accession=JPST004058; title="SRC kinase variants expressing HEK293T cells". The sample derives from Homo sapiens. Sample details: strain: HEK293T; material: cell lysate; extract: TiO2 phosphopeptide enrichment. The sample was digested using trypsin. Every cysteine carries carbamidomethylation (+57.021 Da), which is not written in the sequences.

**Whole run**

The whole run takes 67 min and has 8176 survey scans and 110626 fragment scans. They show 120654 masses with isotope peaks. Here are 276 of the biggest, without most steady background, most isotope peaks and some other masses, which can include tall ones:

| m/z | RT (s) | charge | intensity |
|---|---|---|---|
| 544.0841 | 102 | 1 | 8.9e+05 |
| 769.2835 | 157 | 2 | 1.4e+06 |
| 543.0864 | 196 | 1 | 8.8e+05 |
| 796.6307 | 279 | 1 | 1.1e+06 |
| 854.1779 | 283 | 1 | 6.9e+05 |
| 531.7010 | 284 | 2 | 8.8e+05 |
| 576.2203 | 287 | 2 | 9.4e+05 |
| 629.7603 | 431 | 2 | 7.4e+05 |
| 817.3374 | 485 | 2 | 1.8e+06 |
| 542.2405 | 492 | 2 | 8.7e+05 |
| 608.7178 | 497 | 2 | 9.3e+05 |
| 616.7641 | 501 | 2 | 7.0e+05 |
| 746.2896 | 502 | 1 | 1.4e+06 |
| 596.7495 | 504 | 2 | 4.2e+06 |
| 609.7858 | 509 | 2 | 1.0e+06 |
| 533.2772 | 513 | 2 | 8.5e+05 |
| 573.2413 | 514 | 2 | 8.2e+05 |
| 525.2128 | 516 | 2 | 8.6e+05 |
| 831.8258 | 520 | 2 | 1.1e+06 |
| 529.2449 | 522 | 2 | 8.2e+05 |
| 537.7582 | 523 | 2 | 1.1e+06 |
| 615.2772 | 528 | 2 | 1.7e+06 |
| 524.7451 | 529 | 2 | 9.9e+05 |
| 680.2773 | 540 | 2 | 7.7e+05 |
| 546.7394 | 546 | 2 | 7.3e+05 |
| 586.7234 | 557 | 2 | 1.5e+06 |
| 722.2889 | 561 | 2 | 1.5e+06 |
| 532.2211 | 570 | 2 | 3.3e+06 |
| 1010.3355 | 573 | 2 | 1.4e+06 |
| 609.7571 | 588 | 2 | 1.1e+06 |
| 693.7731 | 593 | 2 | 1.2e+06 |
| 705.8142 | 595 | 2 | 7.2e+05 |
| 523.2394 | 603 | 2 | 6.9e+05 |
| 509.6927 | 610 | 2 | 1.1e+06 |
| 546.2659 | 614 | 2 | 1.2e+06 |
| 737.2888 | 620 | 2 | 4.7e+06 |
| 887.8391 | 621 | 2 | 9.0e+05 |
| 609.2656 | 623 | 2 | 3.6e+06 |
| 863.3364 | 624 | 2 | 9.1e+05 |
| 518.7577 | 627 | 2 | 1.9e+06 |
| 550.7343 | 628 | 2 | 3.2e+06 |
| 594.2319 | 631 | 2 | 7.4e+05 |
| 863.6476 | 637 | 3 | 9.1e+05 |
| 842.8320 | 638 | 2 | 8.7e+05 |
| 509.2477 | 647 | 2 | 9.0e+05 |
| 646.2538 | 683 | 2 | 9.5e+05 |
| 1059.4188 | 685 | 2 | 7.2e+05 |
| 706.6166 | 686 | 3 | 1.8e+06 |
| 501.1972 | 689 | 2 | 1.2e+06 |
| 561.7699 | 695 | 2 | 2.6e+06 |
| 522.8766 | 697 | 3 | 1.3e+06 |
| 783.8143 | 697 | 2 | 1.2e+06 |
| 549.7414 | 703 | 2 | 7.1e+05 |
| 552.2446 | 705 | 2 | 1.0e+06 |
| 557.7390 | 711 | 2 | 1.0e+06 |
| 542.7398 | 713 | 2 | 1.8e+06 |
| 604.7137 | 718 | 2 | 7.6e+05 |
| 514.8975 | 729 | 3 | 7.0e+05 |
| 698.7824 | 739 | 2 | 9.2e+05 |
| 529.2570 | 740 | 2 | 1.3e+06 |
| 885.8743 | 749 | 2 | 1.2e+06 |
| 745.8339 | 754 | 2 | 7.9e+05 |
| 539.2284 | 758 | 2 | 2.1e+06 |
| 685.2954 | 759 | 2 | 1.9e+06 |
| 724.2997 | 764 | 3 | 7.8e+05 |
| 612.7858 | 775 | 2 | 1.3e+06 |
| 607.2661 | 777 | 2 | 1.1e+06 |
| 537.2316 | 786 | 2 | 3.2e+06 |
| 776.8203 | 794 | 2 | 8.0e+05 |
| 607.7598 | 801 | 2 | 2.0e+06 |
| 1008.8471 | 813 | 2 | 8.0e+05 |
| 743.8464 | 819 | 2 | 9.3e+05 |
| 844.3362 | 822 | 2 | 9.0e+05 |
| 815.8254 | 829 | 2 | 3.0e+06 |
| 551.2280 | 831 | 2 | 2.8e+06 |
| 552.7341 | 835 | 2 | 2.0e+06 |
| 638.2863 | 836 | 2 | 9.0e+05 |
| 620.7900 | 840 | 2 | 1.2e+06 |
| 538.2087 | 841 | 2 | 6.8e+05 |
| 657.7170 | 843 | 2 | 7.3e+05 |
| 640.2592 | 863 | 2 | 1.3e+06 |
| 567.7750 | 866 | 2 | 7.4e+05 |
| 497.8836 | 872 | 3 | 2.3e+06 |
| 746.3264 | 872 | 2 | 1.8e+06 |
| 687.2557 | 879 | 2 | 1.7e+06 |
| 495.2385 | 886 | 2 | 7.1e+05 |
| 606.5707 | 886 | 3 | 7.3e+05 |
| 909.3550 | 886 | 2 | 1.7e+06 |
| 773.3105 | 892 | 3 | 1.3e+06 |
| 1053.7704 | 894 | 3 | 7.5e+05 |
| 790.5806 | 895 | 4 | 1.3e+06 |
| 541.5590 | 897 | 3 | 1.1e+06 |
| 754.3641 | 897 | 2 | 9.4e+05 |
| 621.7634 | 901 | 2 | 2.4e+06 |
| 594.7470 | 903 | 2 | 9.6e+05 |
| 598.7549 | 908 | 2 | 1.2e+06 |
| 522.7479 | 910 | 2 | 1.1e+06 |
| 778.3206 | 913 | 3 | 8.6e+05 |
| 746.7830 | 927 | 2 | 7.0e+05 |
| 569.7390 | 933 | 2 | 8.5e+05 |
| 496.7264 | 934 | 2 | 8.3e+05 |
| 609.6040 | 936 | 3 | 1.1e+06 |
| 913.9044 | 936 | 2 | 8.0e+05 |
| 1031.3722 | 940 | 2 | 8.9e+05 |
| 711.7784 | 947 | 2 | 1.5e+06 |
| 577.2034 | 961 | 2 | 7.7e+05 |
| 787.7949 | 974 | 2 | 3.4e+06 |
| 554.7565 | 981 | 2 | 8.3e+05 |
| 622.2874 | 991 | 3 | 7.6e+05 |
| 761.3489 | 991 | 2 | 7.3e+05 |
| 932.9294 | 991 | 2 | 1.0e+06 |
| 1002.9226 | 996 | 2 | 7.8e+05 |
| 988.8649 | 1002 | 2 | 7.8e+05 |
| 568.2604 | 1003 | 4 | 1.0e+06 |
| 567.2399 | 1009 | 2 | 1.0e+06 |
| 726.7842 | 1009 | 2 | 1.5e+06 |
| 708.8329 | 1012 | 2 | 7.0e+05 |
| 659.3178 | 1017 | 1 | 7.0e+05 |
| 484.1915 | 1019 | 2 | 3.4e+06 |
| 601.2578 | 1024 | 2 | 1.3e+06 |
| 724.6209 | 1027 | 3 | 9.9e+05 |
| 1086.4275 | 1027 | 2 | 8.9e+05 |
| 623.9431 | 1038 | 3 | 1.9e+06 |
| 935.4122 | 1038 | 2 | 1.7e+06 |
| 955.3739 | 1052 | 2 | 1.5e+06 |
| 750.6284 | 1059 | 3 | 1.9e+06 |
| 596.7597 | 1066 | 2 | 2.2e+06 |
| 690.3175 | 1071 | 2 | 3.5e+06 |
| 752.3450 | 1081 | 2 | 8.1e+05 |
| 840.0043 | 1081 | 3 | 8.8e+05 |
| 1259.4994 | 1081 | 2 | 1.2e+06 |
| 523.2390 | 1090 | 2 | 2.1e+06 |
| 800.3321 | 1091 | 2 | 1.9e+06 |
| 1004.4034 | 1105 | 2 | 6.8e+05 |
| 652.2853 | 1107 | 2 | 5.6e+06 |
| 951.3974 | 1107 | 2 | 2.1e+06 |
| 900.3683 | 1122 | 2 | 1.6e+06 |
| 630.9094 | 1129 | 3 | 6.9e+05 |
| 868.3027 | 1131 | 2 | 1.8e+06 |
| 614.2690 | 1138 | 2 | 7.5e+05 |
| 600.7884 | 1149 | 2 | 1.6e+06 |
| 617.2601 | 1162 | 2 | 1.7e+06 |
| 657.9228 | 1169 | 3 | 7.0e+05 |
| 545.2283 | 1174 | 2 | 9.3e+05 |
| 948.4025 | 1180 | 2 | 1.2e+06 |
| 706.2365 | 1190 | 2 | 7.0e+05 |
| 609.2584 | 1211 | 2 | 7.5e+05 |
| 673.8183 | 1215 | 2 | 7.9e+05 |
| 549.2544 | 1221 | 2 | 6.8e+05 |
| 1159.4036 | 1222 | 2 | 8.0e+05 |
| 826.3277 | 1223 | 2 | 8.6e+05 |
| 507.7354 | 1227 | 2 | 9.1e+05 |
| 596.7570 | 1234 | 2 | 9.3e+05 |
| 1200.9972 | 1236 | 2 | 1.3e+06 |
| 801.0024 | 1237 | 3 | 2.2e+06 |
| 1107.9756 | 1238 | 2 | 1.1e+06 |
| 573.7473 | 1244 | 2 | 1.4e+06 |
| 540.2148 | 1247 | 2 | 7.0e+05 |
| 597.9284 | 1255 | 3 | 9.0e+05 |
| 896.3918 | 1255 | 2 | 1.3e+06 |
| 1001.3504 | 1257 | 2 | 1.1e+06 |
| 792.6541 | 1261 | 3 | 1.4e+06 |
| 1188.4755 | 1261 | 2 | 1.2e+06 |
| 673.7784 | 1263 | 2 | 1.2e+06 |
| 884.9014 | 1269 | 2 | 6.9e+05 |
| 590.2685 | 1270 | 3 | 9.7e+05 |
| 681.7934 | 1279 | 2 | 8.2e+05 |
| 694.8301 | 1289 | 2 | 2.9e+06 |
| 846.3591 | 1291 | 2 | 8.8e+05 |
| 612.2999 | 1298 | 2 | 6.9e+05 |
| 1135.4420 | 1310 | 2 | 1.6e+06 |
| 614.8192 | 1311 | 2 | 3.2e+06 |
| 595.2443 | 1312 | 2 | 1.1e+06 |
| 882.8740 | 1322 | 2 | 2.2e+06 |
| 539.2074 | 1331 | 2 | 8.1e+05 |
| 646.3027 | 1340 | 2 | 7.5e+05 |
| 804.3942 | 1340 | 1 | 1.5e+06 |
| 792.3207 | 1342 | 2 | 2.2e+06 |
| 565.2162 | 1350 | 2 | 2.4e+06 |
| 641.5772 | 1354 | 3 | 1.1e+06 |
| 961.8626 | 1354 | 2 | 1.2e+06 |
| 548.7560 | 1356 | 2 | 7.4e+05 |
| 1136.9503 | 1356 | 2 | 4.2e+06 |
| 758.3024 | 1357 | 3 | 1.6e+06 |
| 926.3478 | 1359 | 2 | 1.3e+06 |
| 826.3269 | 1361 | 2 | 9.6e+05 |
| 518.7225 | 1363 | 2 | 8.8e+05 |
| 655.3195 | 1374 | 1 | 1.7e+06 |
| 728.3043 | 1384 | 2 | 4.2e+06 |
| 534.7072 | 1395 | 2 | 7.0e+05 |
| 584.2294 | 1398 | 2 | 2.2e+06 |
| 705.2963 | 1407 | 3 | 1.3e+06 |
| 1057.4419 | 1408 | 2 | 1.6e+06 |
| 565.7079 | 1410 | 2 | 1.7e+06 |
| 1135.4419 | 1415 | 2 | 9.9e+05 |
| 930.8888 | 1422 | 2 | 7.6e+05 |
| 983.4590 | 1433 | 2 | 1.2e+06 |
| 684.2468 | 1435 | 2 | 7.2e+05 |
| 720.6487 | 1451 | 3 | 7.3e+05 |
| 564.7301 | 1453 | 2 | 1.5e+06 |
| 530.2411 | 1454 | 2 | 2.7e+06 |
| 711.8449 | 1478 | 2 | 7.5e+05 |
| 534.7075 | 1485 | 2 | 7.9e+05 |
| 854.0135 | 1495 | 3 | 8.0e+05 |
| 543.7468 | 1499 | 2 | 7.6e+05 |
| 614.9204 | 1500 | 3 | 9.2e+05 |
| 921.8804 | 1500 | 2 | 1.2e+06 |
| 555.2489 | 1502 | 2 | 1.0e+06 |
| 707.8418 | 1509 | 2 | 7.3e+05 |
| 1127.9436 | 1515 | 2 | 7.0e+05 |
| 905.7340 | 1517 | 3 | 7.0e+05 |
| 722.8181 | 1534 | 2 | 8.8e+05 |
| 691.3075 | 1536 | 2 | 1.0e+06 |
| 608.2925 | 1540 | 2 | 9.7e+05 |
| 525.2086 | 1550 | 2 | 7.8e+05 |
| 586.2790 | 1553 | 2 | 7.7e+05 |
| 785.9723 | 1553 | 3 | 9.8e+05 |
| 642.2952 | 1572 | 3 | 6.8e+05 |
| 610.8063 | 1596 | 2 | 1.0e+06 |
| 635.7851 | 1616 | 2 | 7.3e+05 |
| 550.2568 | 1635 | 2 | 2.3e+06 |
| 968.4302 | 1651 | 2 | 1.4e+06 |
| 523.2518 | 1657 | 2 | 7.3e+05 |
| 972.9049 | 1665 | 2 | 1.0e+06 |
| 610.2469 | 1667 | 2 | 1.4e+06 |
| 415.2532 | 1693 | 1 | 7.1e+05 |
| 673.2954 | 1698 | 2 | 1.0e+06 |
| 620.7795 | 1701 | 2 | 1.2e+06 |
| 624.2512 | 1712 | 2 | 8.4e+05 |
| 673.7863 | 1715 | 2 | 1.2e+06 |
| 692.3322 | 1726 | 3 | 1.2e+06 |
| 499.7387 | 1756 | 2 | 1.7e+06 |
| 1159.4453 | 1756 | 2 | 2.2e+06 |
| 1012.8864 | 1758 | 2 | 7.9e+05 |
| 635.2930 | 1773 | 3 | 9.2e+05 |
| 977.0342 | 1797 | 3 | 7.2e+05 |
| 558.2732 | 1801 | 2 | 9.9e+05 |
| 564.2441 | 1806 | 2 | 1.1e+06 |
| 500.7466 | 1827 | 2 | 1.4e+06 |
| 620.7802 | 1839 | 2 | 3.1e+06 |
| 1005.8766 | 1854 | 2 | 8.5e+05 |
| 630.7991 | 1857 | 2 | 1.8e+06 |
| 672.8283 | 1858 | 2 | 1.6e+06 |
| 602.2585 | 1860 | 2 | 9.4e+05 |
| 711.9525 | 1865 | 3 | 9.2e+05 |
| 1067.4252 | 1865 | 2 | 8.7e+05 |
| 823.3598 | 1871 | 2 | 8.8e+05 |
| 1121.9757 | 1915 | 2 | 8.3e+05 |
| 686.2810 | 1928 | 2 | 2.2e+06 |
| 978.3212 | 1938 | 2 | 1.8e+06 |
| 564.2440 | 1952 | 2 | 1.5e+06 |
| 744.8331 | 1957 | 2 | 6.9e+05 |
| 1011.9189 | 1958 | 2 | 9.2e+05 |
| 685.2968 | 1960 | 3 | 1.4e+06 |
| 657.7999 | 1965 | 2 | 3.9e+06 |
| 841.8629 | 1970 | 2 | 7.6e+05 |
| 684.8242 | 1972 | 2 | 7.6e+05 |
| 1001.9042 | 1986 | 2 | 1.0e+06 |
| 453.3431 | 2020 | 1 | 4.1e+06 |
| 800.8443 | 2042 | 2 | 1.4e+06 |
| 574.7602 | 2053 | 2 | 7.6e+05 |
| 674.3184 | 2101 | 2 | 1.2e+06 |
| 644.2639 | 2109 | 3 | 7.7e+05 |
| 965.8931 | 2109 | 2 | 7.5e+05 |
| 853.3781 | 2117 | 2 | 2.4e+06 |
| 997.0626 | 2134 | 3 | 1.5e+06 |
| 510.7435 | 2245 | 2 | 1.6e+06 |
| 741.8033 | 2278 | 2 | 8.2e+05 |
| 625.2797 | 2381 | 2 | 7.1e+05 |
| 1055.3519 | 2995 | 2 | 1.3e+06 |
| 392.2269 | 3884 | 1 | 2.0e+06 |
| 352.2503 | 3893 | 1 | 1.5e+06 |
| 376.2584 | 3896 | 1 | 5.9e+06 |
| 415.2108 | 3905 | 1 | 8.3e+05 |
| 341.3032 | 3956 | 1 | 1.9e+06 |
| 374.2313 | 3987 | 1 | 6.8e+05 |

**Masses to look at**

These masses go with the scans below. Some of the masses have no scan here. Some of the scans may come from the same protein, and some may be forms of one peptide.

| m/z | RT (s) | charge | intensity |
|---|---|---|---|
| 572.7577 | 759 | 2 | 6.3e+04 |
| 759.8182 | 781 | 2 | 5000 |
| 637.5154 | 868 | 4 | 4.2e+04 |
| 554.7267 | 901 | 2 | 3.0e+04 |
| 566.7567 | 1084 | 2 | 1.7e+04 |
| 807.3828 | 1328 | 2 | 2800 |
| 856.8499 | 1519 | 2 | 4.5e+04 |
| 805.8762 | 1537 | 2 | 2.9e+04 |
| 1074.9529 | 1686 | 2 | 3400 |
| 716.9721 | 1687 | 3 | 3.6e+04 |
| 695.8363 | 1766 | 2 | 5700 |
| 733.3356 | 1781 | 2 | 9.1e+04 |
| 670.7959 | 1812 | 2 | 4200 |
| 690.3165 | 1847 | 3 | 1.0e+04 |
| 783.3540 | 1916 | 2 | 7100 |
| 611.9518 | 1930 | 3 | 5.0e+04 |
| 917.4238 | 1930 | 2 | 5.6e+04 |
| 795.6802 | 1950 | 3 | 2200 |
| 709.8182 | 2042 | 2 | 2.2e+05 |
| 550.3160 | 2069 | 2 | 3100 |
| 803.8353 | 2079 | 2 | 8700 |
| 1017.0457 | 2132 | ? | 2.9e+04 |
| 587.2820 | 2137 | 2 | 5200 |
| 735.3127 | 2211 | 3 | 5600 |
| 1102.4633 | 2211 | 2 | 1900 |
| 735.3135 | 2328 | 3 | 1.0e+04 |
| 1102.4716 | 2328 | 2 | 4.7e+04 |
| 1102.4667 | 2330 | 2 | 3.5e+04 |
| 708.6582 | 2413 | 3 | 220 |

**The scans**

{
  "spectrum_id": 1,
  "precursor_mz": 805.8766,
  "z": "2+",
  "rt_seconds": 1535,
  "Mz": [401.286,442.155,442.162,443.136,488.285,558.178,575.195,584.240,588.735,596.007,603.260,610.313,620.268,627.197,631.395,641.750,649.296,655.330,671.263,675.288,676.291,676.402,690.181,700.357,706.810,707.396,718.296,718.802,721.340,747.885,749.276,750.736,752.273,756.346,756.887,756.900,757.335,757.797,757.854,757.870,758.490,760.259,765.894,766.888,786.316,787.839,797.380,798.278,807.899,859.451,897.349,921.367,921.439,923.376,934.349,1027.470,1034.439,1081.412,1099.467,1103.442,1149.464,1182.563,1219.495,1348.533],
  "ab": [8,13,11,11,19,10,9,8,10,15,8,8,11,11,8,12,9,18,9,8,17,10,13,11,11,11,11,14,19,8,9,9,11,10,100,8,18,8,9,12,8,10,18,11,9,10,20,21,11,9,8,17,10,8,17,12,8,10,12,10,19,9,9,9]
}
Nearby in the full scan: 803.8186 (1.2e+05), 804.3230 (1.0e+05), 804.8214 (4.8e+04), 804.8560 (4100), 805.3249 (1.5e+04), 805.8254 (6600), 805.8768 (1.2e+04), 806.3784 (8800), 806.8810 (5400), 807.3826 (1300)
Assignments:
m/z 401.286: y3
m/z 859.451: y7
m/z 649.296: y10++
m/z 706.810: y11++
m/z 756.346: y12++
m/z 1081.412: b9
m/z 756.887: p-H3PO4++
Candidates:
- VVDRDS(ph)EEAEIIR: confident, 99%
Protein: Poly [ADP-ribose] polymerase 1 (PARP1, P09874)

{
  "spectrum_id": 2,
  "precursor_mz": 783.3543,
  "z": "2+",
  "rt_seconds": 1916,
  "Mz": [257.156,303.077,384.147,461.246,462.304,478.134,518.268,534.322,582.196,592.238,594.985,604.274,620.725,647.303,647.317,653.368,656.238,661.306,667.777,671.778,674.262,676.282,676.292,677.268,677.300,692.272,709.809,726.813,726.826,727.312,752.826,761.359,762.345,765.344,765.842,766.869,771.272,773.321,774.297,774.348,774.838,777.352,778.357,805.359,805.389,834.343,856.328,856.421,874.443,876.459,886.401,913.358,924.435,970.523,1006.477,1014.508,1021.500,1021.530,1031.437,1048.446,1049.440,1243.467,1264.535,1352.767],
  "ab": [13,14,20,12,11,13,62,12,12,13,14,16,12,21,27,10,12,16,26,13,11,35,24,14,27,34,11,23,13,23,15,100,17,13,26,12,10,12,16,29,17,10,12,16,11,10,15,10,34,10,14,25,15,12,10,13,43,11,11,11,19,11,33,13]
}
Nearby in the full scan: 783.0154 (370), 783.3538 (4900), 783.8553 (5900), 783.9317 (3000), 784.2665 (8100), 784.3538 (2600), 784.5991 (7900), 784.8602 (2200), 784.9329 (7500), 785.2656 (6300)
Assignments:
m/z 461.246: y4
m/z 518.268: y5
m/z 647.317: y6
m/z 761.359: y7
m/z 874.443: y8
m/z 1021.500: y9
m/z 1264.535: y10
m/z 676.292: y11++
m/z 726.813: y12++
m/z 692.272: b5
m/z 805.359: b6
m/z 1048.446: b8
m/z 856.421: y8-H2O
m/z 667.777: y11-NH3++
m/z 674.262: b5-H2O
m/z 774.348: p-H2O++
m/z 774.838: p-NH3++
m/z 727.312: y12++ M+1
Candidates:
- ITSY(ph)FLNEGSQAR: confident, 99%
Protein: Ribonuclease H2 subunit A (RNASEH2A, O75792)

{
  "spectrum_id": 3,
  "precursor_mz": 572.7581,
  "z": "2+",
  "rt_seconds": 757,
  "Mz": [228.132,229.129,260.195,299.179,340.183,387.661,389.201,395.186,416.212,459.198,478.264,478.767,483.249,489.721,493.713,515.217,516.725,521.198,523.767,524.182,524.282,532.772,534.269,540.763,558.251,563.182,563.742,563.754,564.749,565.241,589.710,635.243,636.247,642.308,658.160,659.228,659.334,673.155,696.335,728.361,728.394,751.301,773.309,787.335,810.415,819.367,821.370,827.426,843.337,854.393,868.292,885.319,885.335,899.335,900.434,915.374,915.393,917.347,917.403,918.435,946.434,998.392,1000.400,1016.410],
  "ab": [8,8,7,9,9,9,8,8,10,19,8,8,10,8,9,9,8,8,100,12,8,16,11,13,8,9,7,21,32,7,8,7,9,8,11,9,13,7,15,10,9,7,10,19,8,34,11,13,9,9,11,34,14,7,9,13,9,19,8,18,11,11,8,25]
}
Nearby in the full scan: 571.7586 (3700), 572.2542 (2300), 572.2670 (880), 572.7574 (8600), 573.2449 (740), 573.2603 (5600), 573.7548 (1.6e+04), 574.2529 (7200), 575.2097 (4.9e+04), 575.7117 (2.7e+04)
Assignments:
m/z 260.195: y2
m/z 917.347: y7
m/z 1016.410: y8
m/z 885.319: b7
m/z 998.392: b8
m/z 659.334: y6-H3PO4
m/z 819.367: y7-H3PO4
m/z 899.335: y7-H2O
m/z 918.435: y8-H3PO4
m/z 787.335: b7-H3PO4
m/z 868.292: b7-NH3
m/z 900.434: b8-H3PO4
m/z 523.767: p-H3PO4++
m/z 563.754: p-H2O++
Candidates:
- KVCS(ph)TNDLK: tentative, 60%
- KVCST(ph)NDLK: doubtful, 35%
Protein: Poly [ADP-ribose] polymerase 1 (PARP1, P09874)

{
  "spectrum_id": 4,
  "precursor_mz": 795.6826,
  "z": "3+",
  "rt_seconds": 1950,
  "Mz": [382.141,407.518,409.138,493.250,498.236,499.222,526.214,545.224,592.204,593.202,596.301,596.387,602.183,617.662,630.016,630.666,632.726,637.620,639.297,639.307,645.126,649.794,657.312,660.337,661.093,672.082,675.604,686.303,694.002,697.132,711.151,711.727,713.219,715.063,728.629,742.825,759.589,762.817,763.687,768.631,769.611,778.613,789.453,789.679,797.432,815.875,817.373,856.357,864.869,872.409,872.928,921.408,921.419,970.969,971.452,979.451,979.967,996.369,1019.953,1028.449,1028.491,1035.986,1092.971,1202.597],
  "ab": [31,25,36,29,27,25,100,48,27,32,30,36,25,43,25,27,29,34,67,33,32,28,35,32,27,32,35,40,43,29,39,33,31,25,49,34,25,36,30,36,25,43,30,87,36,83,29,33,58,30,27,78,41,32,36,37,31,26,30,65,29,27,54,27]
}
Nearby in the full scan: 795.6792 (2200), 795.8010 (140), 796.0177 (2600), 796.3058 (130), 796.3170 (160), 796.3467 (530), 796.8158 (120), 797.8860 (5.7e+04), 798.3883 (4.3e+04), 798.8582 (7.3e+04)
Assignments:
m/z 649.794: y11++
m/z 864.869: y14++
m/z 921.408: y15++
m/z 1028.449: y17++
m/z 1092.971: y18++
m/z 657.312: b6
m/z 762.817: y13-H2O++
m/z 815.875: y14-H3PO4++
m/z 856.357: y14-NH3++
m/z 872.409: y15-H3PO4++
m/z 979.451: y17-H3PO4++
m/z 1019.953: y17-NH3++
m/z 526.214: b5-H2O
m/z 639.297: b6-H2O
m/z 789.679: p-H2O+++
Candidates:
- EAEDVIWEDSAS(ph)ENQEGLRK: tentative, 55%
- EAEDVIWEDS(ph)ASENQEGLRK: doubtful, 35%
Protein: Ribonuclease H2 subunit A (RNASEH2A, O75792)

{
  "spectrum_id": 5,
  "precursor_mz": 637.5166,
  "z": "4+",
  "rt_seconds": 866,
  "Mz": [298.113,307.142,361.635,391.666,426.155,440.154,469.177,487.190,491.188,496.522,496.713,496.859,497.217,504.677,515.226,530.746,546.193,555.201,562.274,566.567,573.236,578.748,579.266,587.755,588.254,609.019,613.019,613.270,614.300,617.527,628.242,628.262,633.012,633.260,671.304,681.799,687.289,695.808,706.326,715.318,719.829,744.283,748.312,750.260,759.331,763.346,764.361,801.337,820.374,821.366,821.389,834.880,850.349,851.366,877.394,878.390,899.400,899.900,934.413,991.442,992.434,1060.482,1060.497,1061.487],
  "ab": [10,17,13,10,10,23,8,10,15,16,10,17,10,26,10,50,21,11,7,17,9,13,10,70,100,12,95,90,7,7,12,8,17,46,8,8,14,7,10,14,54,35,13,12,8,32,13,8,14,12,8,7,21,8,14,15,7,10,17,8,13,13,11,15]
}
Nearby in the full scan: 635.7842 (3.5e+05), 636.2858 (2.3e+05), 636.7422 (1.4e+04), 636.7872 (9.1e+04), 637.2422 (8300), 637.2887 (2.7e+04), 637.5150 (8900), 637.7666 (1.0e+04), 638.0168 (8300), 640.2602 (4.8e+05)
Assignments:
m/z 307.142: y2
m/z 687.289: y6
m/z 850.349: y7
m/z 1060.482: y9
m/z 530.746: y9++
m/z 671.304: y12++
m/z 719.829: y13++
m/z 834.880: y15++
m/z 899.400: y16++
m/z 750.260: b6
m/z 440.154: b7++
m/z 504.677: b8++
m/z 555.201: b9++
m/z 744.283: b13++
m/z 496.522: b13+++
m/z 566.567: b15+++
m/z 515.226: b5-H3PO4
m/z 546.193: b9-H2O++
m/z 613.019: p-H3PO4++++
m/z 633.012: p-H2O++++
m/z 633.260: p-NH3++++
m/z 496.859: b13+++ M+1
m/z 613.270: p-H3PO4++++ M+1
m/z 899.900: y16++ M+1
m/z 1061.487: y9 M+1
Candidates:
- RDS(ph)SSHEETPGSHPLYGHGECK: tentative, 40%
- RDSS(ph)SHEETPGSHPLYGHGECK: doubtful, 35%
- RDSSS(ph)HEETPGSHPLYGHGECK: doubtful, 15%
Protein: Forkhead box protein P4 (FOXP4, Q8IVH2)

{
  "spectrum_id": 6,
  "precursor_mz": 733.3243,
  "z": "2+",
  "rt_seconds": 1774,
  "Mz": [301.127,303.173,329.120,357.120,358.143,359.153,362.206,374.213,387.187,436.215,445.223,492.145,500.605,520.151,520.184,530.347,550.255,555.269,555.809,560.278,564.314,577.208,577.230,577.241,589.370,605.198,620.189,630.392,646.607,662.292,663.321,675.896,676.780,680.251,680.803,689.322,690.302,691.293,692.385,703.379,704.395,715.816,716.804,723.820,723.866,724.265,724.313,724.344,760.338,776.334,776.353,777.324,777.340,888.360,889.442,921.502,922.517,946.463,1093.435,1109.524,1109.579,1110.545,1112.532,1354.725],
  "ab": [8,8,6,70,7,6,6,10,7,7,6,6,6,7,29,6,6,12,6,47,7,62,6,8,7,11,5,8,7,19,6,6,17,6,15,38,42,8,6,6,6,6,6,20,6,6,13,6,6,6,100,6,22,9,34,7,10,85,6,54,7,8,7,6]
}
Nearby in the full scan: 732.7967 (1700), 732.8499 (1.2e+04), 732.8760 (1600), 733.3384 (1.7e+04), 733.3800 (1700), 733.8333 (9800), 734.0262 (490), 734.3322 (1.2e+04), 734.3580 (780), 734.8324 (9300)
Assignments:
m/z 303.173: y3
m/z 374.213: y4
m/z 560.278: y6
m/z 689.322: y7
m/z 776.353: y8
m/z 889.442: y9
m/z 445.223: y9++
m/z 946.463: y10
m/z 1109.524: y11
m/z 555.269: y11++
m/z 676.780: y12++
m/z 357.120: b2
m/z 520.184: b3
m/z 577.208: b4
m/z 690.302: b5
m/z 777.324: b6
m/z 436.215: y9-H2O++
m/z 888.360: b7-H2O
m/z 329.120: a2
m/z 662.292: a5
m/z 724.313: p-H2O++
m/z 387.187: internal-GLSE
Candidates:
- LY(ph)YGLSEGEAAGR: confident, 99%
Protein: Vacuolar protein sorting-associated protein 51 homolog (VPS51, Q9UID3)

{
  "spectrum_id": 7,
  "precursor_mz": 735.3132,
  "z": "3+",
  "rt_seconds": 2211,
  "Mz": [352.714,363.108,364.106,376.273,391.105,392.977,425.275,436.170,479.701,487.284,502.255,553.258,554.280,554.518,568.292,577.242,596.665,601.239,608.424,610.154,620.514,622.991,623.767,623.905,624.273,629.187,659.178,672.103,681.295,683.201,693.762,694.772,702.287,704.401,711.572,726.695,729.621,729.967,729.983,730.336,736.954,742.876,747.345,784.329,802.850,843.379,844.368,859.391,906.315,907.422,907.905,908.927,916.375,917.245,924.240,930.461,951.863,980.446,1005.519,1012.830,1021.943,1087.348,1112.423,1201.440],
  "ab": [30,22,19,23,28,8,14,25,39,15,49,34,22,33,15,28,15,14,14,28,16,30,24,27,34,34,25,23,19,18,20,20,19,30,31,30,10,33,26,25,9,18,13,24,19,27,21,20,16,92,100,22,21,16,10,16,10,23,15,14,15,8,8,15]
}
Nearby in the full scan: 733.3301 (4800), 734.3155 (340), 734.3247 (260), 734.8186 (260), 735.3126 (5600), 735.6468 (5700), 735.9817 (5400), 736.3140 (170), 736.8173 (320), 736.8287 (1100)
Assignments:
m/z 502.255: y9++
m/z 623.767: y10++
m/z 681.295: y11++
m/z 907.422: y15++
m/z 391.105: b2
m/z 601.239: b4
m/z 843.379: b6
m/z 1201.440: b8
m/z 363.108: a2
m/z 624.273: y10++ M+1
Candidates:
- FY(ph)PLEIDY(ph)GQDEEAVKK: fairly confident, 90%
Protein: Poly [ADP-ribose] polymerase 1 (PARP1, P09874)

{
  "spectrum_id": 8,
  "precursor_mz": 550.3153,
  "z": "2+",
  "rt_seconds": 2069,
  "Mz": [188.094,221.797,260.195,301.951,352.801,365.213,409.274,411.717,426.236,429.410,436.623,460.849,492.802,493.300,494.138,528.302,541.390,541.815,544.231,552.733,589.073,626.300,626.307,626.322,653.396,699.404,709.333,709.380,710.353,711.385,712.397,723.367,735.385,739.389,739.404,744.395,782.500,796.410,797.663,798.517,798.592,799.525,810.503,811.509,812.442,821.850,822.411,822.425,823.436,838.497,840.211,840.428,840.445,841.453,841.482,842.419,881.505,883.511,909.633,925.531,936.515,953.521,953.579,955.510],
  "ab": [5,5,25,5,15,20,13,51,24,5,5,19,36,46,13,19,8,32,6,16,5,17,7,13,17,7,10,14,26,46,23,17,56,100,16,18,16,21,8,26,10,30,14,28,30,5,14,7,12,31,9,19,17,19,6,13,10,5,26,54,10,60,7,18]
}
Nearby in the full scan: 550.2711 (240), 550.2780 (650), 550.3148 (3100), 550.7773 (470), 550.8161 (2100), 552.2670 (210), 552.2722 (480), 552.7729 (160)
Assignments:
m/z 260.195: y2
m/z 798.517: y7
m/z 492.802: y8++
m/z 626.307: b5
m/z 739.389: b6
m/z 840.428: b7
m/z 953.521: b8
m/z 822.425: b7-H2O
m/z 411.717: b7-H2O++
m/z 812.442: a7
Candidates:
- DWRPAITIK: fairly confident, 85%
Protein: SUMO-conjugating enzyme UBC9 (UBE2I, P63279)

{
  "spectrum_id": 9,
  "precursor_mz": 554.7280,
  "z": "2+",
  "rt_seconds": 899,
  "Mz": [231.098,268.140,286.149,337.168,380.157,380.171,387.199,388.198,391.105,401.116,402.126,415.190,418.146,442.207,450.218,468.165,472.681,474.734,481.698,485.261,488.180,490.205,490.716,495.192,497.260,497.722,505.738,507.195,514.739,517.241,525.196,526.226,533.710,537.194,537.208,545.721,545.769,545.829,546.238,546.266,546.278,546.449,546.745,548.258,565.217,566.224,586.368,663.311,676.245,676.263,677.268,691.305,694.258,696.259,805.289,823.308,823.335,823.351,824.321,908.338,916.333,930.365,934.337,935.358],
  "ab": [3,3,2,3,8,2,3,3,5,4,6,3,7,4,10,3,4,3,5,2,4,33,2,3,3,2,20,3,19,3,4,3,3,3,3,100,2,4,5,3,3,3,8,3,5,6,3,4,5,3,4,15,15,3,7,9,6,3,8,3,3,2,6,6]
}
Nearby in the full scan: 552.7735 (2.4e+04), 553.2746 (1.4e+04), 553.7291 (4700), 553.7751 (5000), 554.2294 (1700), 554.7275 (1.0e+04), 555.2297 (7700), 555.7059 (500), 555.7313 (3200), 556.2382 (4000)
Assignments:
m/z 418.146: y2
m/z 565.217: y3
m/z 694.258: y4
m/z 823.308: y5
m/z 490.205: y6++
m/z 286.149: b2
m/z 415.190: b3
m/z 691.305: b5
m/z 934.337: b6
m/z 401.116: y2-NH3
m/z 676.245: y4-H2O
m/z 805.289: y5-H2O
m/z 481.698: y6-NH3++
m/z 268.140: b2-H2O
m/z 526.226: b4-H2O
m/z 916.333: b6-H2O
m/z 387.199: a3
m/z 663.311: a5
m/z 505.738: p-H3PO4++
m/z 545.721: p-H2O++
m/z 391.105: internal-FY(ph)
Candidates:
- EREEFY(ph)R: confident, 99%
Protein: V-type proton ATPase subunit D (ATP6V1D, Q9Y5K8)

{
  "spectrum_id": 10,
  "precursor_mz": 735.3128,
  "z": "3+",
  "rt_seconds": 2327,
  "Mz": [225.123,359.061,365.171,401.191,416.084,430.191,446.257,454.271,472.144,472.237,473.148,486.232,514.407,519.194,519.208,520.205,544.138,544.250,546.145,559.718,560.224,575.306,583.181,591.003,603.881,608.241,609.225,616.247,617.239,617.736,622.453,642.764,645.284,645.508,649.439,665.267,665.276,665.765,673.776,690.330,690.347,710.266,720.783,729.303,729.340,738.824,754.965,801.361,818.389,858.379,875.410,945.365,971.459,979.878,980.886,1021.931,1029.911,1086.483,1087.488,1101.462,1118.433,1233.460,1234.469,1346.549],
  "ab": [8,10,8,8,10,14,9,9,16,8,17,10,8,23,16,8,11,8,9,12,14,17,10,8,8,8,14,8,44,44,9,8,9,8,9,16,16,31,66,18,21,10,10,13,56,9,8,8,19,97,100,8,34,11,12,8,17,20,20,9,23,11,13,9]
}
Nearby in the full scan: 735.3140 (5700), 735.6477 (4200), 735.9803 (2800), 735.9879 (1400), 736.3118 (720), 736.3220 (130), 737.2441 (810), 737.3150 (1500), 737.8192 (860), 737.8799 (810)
Assignments:
m/z 446.257: y4
m/z 575.306: y5
m/z 690.330: y6
m/z 818.389: y7
m/z 875.410: y8
m/z 1118.433: y9
m/z 559.718: y9++
m/z 1233.460: y10
m/z 617.239: y10++
m/z 1346.549: y11
m/z 673.776: y11++
m/z 519.194: b3
m/z 616.247: b4
m/z 729.340: b5
m/z 365.171: b5++
m/z 858.379: b6
m/z 971.459: b7
m/z 486.232: b7++
m/z 1086.483: b8
m/z 665.267: b9++
m/z 979.878: b15++
m/z 801.361: y7-NH3
m/z 401.191: y7-NH3++
m/z 608.241: y10-H2O++
m/z 1029.911: y16-NH3++
m/z 729.303: p-H2O+++
m/z 359.061: internal-DY(ph)
m/z 416.084: internal-DY(ph)G
m/z 472.144: internal-IDY(ph)
m/z 560.224: y9++ M+1
m/z 617.736: y10++ M+1
m/z 1087.488: b8 M+1
m/z 1234.469: y10 M+1
Candidates:
- KFY(ph)PLEIDY(ph)GQDEEAVK: confident, 99%
Protein: Poly [ADP-ribose] polymerase 1 (PARP1, P09874)

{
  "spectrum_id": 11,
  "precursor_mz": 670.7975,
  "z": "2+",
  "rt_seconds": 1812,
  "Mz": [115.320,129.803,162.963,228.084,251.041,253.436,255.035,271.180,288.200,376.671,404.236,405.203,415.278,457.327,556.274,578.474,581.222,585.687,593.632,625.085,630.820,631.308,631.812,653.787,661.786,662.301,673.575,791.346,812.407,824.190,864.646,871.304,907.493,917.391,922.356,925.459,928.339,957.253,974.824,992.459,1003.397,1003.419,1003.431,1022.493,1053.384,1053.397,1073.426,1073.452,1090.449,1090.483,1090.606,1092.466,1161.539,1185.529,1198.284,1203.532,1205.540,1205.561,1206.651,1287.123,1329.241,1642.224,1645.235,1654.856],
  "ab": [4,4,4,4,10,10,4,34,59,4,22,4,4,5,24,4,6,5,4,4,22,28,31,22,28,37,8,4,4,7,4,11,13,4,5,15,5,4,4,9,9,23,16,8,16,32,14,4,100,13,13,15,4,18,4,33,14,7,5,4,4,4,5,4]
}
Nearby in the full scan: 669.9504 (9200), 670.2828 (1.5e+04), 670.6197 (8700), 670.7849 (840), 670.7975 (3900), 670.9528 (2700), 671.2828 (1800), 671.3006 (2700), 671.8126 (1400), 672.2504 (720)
Assignments:
m/z 288.200: y2
m/z 1003.419: y7
m/z 1090.449: y8
m/z 1203.532: y9
m/z 1053.397: b8
m/z 271.180: y2-NH3
m/z 1073.426: y8-NH3
m/z 1185.529: y9-H2O
Candidates:
- HISDLY(ph)EDLR: tentative, 55%
Protein: Plectin (PLEC, Q15149), if the peptide is right

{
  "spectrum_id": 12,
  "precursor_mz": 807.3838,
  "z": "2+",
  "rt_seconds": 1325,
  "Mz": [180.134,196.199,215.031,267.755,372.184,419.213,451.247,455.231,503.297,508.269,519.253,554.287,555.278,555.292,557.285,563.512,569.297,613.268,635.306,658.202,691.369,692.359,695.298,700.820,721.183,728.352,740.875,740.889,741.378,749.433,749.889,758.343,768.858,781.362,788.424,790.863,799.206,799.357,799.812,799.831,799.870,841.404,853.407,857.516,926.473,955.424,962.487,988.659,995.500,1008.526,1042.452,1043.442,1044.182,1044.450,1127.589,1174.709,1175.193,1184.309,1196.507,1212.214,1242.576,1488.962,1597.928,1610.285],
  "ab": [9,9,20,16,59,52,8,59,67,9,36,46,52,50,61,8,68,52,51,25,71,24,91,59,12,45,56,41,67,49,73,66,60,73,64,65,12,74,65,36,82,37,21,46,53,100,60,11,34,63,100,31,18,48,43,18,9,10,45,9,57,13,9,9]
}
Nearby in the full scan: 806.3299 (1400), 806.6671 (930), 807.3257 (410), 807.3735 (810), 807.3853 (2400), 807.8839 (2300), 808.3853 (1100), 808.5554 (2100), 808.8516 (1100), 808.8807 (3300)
Assignments:
m/z 503.297: y4
m/z 691.369: y6
m/z 788.424: y7
m/z 955.424: y8
m/z 1042.452: y9
m/z 1242.576: y11
m/z 700.820: y13++
m/z 372.184: b4
m/z 613.268: y11-NH3++
m/z 455.231: b5-H2O
m/z 554.287: b6-H2O
m/z 555.278: b6-NH3
m/z 728.352: b8-H3PO4
Candidates:
- VNGTTVSS(ph)PSTSLQR: tentative, 45%
- VNGTT(ph)VSSPSTSLQR: doubtful, 25%
- VNGT(ph)TVSSPSTSLQR: doubtful, 20%
- VNGTTVS(ph)SPSTSLQR: doubtful, 10%
Protein: Dystrophin (DMD, P11532)

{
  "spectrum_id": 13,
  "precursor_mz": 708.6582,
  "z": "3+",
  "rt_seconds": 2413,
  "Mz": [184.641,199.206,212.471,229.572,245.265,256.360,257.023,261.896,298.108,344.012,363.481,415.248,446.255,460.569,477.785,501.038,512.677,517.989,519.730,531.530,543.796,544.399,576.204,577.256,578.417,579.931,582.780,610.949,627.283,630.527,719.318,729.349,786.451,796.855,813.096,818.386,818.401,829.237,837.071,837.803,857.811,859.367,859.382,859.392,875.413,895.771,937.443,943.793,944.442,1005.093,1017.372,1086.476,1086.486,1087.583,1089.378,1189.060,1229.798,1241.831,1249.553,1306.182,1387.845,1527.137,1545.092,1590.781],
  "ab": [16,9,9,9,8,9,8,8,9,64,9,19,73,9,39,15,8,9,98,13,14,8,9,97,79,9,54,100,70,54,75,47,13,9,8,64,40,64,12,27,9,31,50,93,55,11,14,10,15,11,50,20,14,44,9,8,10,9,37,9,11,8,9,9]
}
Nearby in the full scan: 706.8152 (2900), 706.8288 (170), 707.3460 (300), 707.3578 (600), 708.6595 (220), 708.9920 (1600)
Compared with scan 10, the neutral mass is about 79.96 Da lighter. Recurring here: that scan's b5, b8, y4, y7 and y8. Shifted by that mass, divided by the ion's charge: that scan's y10++ to 577.256.
Assignments:
m/z 446.255: y4
m/z 818.386: y7
m/z 875.413: y8
m/z 577.256: y10++
m/z 729.349: b5
m/z 1086.486: b8
m/z 1249.553: b9
Candidates:
- KFY(ph)PLEIDYGQDEEAVK: fairly confident, 90%
Protein: Poly [ADP-ribose] polymerase 1 (PARP1, P09874)

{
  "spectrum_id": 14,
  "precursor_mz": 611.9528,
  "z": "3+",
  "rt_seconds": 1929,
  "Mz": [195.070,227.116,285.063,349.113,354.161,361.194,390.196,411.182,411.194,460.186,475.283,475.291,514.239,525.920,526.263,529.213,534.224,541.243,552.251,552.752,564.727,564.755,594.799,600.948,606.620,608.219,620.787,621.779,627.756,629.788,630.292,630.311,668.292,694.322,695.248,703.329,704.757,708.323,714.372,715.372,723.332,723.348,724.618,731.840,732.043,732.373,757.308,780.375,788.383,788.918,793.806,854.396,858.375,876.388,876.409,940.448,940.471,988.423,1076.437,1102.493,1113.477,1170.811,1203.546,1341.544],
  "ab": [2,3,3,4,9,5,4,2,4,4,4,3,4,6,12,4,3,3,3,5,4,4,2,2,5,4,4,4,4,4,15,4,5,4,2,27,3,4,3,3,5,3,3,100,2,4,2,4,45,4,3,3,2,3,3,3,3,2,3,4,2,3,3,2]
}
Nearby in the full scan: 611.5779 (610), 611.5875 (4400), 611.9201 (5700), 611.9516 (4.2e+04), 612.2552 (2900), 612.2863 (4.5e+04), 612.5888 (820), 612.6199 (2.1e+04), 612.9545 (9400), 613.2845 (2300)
Assignments:
m/z 475.291: y4
m/z 876.388: y7
m/z 1102.493: y9
m/z 629.788: y10++
m/z 703.329: y11++
m/z 731.840: y12++
m/z 788.383: y13++
m/z 732.373: b6
m/z 858.375: y7-H2O
m/z 620.787: y10-H2O++
m/z 694.322: y11-H2O++
m/z 723.332: y12-NH3++
m/z 354.161: b3-H2O
m/z 411.182: b4-H2O
m/z 940.448: b8-H2O
m/z 1341.544: b11-H2O
Candidates:
- EELGFRPEY(ph)SASQLK: confident, 99%
Protein: Poly [ADP-ribose] polymerase 1 (PARP1, P09874)

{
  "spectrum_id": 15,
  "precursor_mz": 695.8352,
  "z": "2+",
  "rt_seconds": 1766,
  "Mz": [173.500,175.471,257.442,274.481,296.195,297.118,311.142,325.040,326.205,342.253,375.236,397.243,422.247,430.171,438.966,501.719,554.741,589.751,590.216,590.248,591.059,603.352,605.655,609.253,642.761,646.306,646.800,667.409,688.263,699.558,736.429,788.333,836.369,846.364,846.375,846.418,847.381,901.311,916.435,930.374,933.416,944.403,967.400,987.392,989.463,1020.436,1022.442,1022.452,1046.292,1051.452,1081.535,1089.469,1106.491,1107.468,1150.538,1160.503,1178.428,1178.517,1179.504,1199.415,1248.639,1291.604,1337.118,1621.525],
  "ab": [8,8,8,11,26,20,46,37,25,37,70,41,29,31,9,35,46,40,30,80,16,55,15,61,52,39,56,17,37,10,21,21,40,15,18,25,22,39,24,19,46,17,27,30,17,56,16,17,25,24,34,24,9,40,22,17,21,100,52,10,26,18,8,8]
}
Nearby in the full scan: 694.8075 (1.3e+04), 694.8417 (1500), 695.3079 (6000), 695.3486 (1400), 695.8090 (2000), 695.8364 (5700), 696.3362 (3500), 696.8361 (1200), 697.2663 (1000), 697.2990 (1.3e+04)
Assignments:
m/z 375.236: y3
m/z 603.352: y5
m/z 846.375: y6
m/z 933.416: y7
m/z 1020.436: y8
m/z 1107.468: y9
m/z 1178.517: y10
m/z 589.751: y10++
m/z 1291.604: y11
m/z 646.306: y11++
m/z 788.333: b7
m/z 501.719: y8-H2O++
m/z 1089.469: y9-H2O
m/z 1160.503: y10-H2O
Candidates:
- VLASSSY(ph)DLTVR: confident, 99%
Protein: Coronin-7 (CORO7, P57737)

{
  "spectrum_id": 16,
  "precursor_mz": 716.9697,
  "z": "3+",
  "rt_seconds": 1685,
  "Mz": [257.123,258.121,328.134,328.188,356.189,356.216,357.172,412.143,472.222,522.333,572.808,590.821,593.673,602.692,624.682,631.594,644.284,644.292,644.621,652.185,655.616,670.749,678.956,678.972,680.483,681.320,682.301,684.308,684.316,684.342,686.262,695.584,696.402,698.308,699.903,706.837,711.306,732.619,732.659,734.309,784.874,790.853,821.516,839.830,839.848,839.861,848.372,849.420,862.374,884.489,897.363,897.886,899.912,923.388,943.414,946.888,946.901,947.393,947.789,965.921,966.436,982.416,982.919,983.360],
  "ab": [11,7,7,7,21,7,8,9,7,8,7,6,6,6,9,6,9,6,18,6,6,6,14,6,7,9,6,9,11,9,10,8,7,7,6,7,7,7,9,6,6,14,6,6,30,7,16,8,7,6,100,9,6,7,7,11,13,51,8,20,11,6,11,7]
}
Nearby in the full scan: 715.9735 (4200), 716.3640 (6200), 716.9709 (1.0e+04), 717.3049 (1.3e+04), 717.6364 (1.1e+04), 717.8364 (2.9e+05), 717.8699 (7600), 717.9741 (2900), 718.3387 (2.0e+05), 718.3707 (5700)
Assignments:
m/z 696.402: y6
m/z 839.848: y14++
m/z 897.363: y15++
m/z 946.901: y16++
m/z 982.416: y17++
m/z 678.956: y18+++
m/z 257.123: b4
m/z 356.189: b5
m/z 572.808: y10-H3PO4++
m/z 790.853: y14-H3PO4++
m/z 848.372: y15-H3PO4++
m/z 684.316: p-H3PO4+++
m/z 711.306: p-NH3+++
m/z 982.919: y17++ M+1
Candidates:
- GGAAVDPDS(ph)GLEHS(ph)AHVLEK: fairly confident, 90%
Protein: Poly [ADP-ribose] polymerase 1 (PARP1, P09874)

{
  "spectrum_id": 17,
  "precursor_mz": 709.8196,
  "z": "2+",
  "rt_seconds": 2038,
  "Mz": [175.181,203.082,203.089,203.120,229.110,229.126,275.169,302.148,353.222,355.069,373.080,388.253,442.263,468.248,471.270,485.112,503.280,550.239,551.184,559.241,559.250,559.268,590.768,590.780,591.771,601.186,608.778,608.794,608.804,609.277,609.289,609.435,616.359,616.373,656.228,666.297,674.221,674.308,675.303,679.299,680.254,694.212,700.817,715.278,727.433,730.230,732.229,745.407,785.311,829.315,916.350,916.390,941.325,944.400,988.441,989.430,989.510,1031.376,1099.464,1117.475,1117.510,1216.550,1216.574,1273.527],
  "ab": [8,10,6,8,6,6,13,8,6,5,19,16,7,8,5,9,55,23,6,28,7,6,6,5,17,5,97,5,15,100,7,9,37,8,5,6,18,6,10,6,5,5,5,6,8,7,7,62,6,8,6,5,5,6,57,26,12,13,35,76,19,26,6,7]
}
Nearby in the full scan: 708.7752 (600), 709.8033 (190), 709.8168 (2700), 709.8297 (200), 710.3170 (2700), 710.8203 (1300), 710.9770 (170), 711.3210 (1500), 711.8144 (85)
Assignments:
m/z 275.169: y2
m/z 388.253: y3
m/z 503.280: y4
m/z 616.373: y5
m/z 745.407: y6
m/z 988.441: y7
m/z 1117.475: y8
m/z 559.241: y8++
m/z 1216.550: y9
m/z 608.778: y9++
m/z 674.308: y10++
m/z 203.082: b2
m/z 302.148: b3
m/z 674.221: b5
m/z 916.350: b7
m/z 1031.376: b8
m/z 1099.464: y8-H2O
m/z 550.239: y8-H2O++
m/z 700.817: p-H2O++
m/z 355.069: internal-EY(ph)-H2O
m/z 373.080: internal-EY(ph)
m/z 601.186: internal-VEY(ph)E
m/z 609.277: y9++ M+1
Candidates:
- AMVEY(ph)EIDLQK: confident, 99%
Protein: Poly [ADP-ribose] polymerase 1 (PARP1, P09874)

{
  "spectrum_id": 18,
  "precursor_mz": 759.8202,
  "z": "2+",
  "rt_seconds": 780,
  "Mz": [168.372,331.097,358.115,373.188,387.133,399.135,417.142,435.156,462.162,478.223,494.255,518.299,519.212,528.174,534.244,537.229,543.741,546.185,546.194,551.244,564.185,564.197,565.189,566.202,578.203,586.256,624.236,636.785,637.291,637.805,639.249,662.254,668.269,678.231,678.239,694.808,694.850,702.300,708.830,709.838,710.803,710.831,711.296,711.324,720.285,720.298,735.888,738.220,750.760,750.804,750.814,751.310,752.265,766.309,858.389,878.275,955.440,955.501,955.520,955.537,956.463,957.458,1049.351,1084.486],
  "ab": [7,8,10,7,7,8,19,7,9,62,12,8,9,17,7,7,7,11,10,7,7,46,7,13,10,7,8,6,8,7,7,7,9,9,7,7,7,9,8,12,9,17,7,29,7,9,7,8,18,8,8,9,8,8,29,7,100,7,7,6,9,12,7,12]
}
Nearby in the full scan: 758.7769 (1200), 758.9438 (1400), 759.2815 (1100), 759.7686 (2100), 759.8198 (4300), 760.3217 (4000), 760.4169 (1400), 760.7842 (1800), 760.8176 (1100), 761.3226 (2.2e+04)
Assignments:
m/z 518.299: y4
m/z 858.389: y6
m/z 955.440: y7
m/z 478.223: y7++
m/z 1084.486: y8
m/z 636.785: y10++
m/z 435.156: b4
m/z 564.197: b5
m/z 417.142: b4-H2O
m/z 546.185: b5-H2O
m/z 710.831: p-H3PO4++
m/z 750.814: p-H2O++
m/z 751.310: p-NH3++
m/z 637.291: y10++ M+1
Candidates:
- MDSTEPPY(ph)SQKR: fairly confident, 90%
Protein: Elongation factor 1-alpha 1 (EEF1A1, P68104) (or a close relative)

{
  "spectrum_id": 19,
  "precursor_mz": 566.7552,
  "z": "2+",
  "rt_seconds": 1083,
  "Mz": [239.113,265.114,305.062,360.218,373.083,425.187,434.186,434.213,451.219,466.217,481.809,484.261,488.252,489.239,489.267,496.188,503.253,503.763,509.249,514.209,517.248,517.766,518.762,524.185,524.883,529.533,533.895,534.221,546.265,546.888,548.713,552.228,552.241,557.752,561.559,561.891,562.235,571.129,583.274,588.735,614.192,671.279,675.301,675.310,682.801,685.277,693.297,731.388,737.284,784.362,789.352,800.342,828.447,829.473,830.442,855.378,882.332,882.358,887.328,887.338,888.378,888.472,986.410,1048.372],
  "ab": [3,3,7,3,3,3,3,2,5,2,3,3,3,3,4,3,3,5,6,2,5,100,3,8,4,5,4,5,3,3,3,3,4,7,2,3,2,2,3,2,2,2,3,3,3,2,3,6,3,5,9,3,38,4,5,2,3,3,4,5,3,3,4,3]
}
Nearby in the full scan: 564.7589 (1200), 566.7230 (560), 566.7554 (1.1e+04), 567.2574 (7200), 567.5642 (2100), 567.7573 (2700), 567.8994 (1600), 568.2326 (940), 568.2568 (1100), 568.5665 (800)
Assignments:
m/z 360.218: y3
m/z 489.267: y4
m/z 731.388: y6
m/z 828.447: y7
m/z 305.062: b2
m/z 887.328: b7
m/z 986.410: b8
m/z 546.265: b5-H3PO4
m/z 675.310: b6-H3PO4
m/z 789.352: b7-H3PO4
m/z 517.766: p-H3PO4++
m/z 557.752: p-H2O++
m/z 583.274: internal-PELEN
Candidates:
- S(ph)HPELENVK: confident, 99%
Protein: Bromodomain and WD repeat-containing protein 1 (BRWD1, Q9NSI6)

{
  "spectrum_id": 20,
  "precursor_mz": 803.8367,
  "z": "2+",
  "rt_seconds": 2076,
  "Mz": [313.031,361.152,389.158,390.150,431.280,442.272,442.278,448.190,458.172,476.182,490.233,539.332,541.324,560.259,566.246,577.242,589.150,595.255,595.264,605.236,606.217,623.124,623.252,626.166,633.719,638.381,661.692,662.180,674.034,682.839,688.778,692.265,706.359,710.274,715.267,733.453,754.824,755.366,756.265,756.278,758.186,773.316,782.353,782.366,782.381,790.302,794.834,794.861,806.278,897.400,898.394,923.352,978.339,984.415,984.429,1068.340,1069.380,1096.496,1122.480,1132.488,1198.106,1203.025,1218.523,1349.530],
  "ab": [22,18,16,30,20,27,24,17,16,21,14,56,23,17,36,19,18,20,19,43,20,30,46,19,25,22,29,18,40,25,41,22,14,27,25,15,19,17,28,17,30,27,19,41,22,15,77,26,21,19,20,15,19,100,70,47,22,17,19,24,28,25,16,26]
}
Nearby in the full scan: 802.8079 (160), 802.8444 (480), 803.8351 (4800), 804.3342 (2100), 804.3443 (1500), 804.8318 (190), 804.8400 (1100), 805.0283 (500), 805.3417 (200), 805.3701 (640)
Assignments:
m/z 442.278: y4
m/z 539.332: y5
m/z 782.366: y6
m/z 984.415: y8
m/z 566.246: y9++
m/z 1218.523: y10
m/z 476.182: b4
m/z 623.252: b5
m/z 1068.340: b8
m/z 458.172: b4-H2O
m/z 605.236: b5-H2O
m/z 361.152: a3
m/z 448.190: a4
m/z 595.255: a5
m/z 794.834: p-H2O++
Candidates:
- CVESFSDY(ph)PPLGR: confident, 99%
Protein: Elongation factor 1-alpha 1 (EEF1A1, P68104) (or a close relative)

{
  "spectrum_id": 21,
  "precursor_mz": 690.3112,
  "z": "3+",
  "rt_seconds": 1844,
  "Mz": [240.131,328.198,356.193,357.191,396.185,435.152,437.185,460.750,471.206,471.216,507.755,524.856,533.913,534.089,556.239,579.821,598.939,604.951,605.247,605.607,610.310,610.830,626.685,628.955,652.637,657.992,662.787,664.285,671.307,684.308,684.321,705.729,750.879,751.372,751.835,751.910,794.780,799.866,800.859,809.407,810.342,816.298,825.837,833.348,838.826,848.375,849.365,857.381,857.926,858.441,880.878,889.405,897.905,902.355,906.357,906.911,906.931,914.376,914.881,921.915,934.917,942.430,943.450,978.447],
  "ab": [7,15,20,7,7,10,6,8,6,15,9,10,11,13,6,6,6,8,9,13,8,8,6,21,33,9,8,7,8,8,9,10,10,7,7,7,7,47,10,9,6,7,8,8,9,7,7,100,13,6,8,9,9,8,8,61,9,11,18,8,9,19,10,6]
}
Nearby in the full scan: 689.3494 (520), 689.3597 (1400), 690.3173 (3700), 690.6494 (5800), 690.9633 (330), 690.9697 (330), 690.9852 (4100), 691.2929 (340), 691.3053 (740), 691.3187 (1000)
Assignments:
m/z 799.866: y14++
m/z 857.381: y15++
m/z 906.911: y16++
m/z 942.430: y17++
m/z 671.307: y19+++
m/z 356.193: b5
m/z 471.216: b6
m/z 750.879: y14-H3PO4++
m/z 848.375: y15-H2O++
m/z 857.926: y16-H3PO4++
m/z 897.905: y16-H2O++
m/z 328.198: a5
m/z 684.308: p-H2O+++
Candidates:
- GGAAVDPDSGLEHS(ph)AHVLEK: doubtful, 35%
- GGAAVDPDS(ph)GLEHSAHVLEK: doubtful, 25%
Protein: Poly [ADP-ribose] polymerase 1 (PARP1, P09874), if the peptide is right

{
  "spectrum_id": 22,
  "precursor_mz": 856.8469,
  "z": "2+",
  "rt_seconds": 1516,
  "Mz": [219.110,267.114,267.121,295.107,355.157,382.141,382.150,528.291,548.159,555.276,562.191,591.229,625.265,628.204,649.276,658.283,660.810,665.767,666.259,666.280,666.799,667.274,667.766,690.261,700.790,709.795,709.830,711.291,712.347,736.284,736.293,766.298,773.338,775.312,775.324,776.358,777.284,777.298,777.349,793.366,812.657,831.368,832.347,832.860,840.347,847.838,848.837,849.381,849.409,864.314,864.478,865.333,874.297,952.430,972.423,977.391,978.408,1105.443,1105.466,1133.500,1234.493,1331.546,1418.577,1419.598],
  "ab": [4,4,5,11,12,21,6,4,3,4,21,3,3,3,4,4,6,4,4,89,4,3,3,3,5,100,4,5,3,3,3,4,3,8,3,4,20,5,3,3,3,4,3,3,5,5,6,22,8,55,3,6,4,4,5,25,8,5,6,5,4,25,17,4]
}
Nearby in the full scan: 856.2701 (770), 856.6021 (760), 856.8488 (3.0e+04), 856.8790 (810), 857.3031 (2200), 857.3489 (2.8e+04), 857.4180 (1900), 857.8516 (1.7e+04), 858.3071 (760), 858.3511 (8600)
Assignments:
m/z 562.191: y4
m/z 777.284: y6
m/z 864.314: y7
m/z 977.391: y8
m/z 1105.466: y9
m/z 1234.493: y10
m/z 1331.546: y11
m/z 666.280: y11++
m/z 1418.577: y12
m/z 709.795: y12++
m/z 775.312: y13++
m/z 295.107: b2
m/z 382.141: b3
m/z 736.293: b6
m/z 849.381: b7
m/z 700.790: y12-H2O++
m/z 766.298: y13-H2O++
m/z 831.368: b7-H2O
m/z 832.347: b7-NH3
m/z 1133.500: b10-H2O
m/z 267.114: a2
m/z 847.838: p-H2O++
m/z 355.157: internal-PEQ
m/z 555.276: internal-PEQIS
Candidates:
- YMSPEQISSQDY(ph)GK: confident, 99%
Protein: Interferon-induced, double-stranded RNA-activated protein kinase (EIF2AK2, P19525)

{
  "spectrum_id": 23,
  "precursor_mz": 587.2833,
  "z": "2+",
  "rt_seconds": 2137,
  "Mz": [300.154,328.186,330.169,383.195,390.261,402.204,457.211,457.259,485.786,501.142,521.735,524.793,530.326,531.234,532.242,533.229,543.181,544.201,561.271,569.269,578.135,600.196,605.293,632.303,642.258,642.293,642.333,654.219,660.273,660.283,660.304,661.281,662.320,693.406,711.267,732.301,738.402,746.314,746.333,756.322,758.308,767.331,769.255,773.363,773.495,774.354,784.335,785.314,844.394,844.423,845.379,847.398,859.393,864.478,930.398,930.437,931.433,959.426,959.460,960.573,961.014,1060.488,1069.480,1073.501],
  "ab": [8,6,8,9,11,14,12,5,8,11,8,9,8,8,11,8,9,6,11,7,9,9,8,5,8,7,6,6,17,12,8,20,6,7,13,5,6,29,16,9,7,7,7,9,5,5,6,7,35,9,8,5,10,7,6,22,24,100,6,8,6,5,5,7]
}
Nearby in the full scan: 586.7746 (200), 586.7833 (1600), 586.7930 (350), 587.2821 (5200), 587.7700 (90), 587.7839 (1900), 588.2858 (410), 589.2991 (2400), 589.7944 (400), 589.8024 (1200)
Assignments:
m/z 531.234: y3
m/z 660.273: y4
m/z 773.363: y5
m/z 844.394: y6
m/z 959.426: y7
m/z 330.169: b3
m/z 642.258: y4-H2O
m/z 756.322: y5-NH3
m/z 383.195: b4-H2O
m/z 738.402: b7-H2O
m/z 300.154: internal-LDA
Candidates:
- TLDAIELY(ph)R: confident, 99%
Protein: WD repeat-containing protein 35 (WDR35, Q9P2L0)

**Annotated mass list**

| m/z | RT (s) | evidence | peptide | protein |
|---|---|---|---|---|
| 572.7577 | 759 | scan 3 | KVCS(ph)TNDLK (site uncertain) | PARP1 |
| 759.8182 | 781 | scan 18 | MDSTEPPY(ph)SQKR | EEF1A1 (or a close relative) |
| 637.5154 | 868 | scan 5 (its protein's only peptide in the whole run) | RDS(ph)SSHEETPGSHPLYGHGECK (site uncertain) | FOXP4 (rests on one peptide) |
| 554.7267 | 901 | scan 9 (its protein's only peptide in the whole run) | EREEFY(ph)R | ATP6V1D (rests on one peptide) |
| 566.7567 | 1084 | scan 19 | S(ph)HPELENVK | BRWD1 |
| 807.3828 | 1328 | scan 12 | VNGTTVSS(ph)PSTSLQR (site uncertain) | DMD |
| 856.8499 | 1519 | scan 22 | YMSPEQISSQDY(ph)GK | EIF2AK2 |
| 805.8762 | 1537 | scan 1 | VVDRDS(ph)EEAEIIR | PARP1 |
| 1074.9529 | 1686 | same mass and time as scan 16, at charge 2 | GGAAVDPDS(ph)GLEHS(ph)AHVLEK | PARP1 |
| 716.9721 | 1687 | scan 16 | GGAAVDPDS(ph)GLEHS(ph)AHVLEK | PARP1 |
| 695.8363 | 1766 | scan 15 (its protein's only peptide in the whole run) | VLASSSY(ph)DLTVR | CORO7 (rests on one peptide) |
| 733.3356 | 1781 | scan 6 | LY(ph)YGLSEGEAAGR | VPS51 |
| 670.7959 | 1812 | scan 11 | HISDLY(ph)EDLR (uncertain) | PLEC, if the peptide is right |
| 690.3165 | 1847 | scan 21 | GGAAVDPDSGLEHS(ph)AHVLEK (only a guess) | PARP1, if the peptide is right |
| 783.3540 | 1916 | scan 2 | ITSY(ph)FLNEGSQAR | RNASEH2A |
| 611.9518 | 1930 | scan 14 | EELGFRPEY(ph)SASQLK | PARP1 |
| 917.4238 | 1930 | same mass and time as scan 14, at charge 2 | EELGFRPEY(ph)SASQLK | PARP1 |
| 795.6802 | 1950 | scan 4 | EAEDVIWEDSAS(ph)ENQEGLRK (site uncertain) | RNASEH2A |
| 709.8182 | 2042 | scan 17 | AMVEY(ph)EIDLQK | PARP1 |
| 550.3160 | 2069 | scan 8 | DWRPAITIK | UBE2I |
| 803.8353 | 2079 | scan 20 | CVESFSDY(ph)PPLGR | EEF1A1 (or a close relative) |
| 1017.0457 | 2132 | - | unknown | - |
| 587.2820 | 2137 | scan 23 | TLDAIELY(ph)R | WDR35 |
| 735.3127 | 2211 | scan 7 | FY(ph)PLEIDY(ph)GQDEEAVKK | PARP1 |
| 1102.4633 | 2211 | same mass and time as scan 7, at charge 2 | FY(ph)PLEIDY(ph)GQDEEAVKK | PARP1 |
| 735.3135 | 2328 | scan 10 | KFY(ph)PLEIDY(ph)GQDEEAVK | PARP1 |
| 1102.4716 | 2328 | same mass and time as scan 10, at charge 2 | KFY(ph)PLEIDY(ph)GQDEEAVK | PARP1 |
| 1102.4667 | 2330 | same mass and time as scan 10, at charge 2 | KFY(ph)PLEIDY(ph)GQDEEAVK | PARP1 |
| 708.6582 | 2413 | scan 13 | KFY(ph)PLEIDYGQDEEAVK | PARP1 |

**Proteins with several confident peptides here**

- Scans 1, 3, 7, 10, 13, 14, 16 and 17: 7 peptides of Poly [ADP-ribose] polymerase 1 (PARP1, P09874). These scans cover residues 168-182, 254-262, 529-548, 637-654, 685-695 and 803-815 of its 1014 residues. Scan 21 may belong here too.
- Scans 2 and 4: 2 peptides of Ribonuclease H2 subunit A (RNASEH2A, O75792). These scans cover residues 248-280 of its 299 residues.
- Scans 18 and 20: 2 peptides of Elongation factor 1-alpha 1 (EEF1A1, P68104). These scans cover residues 155-166 and 411-423 of its 462 residues. Each could also come from a close relative.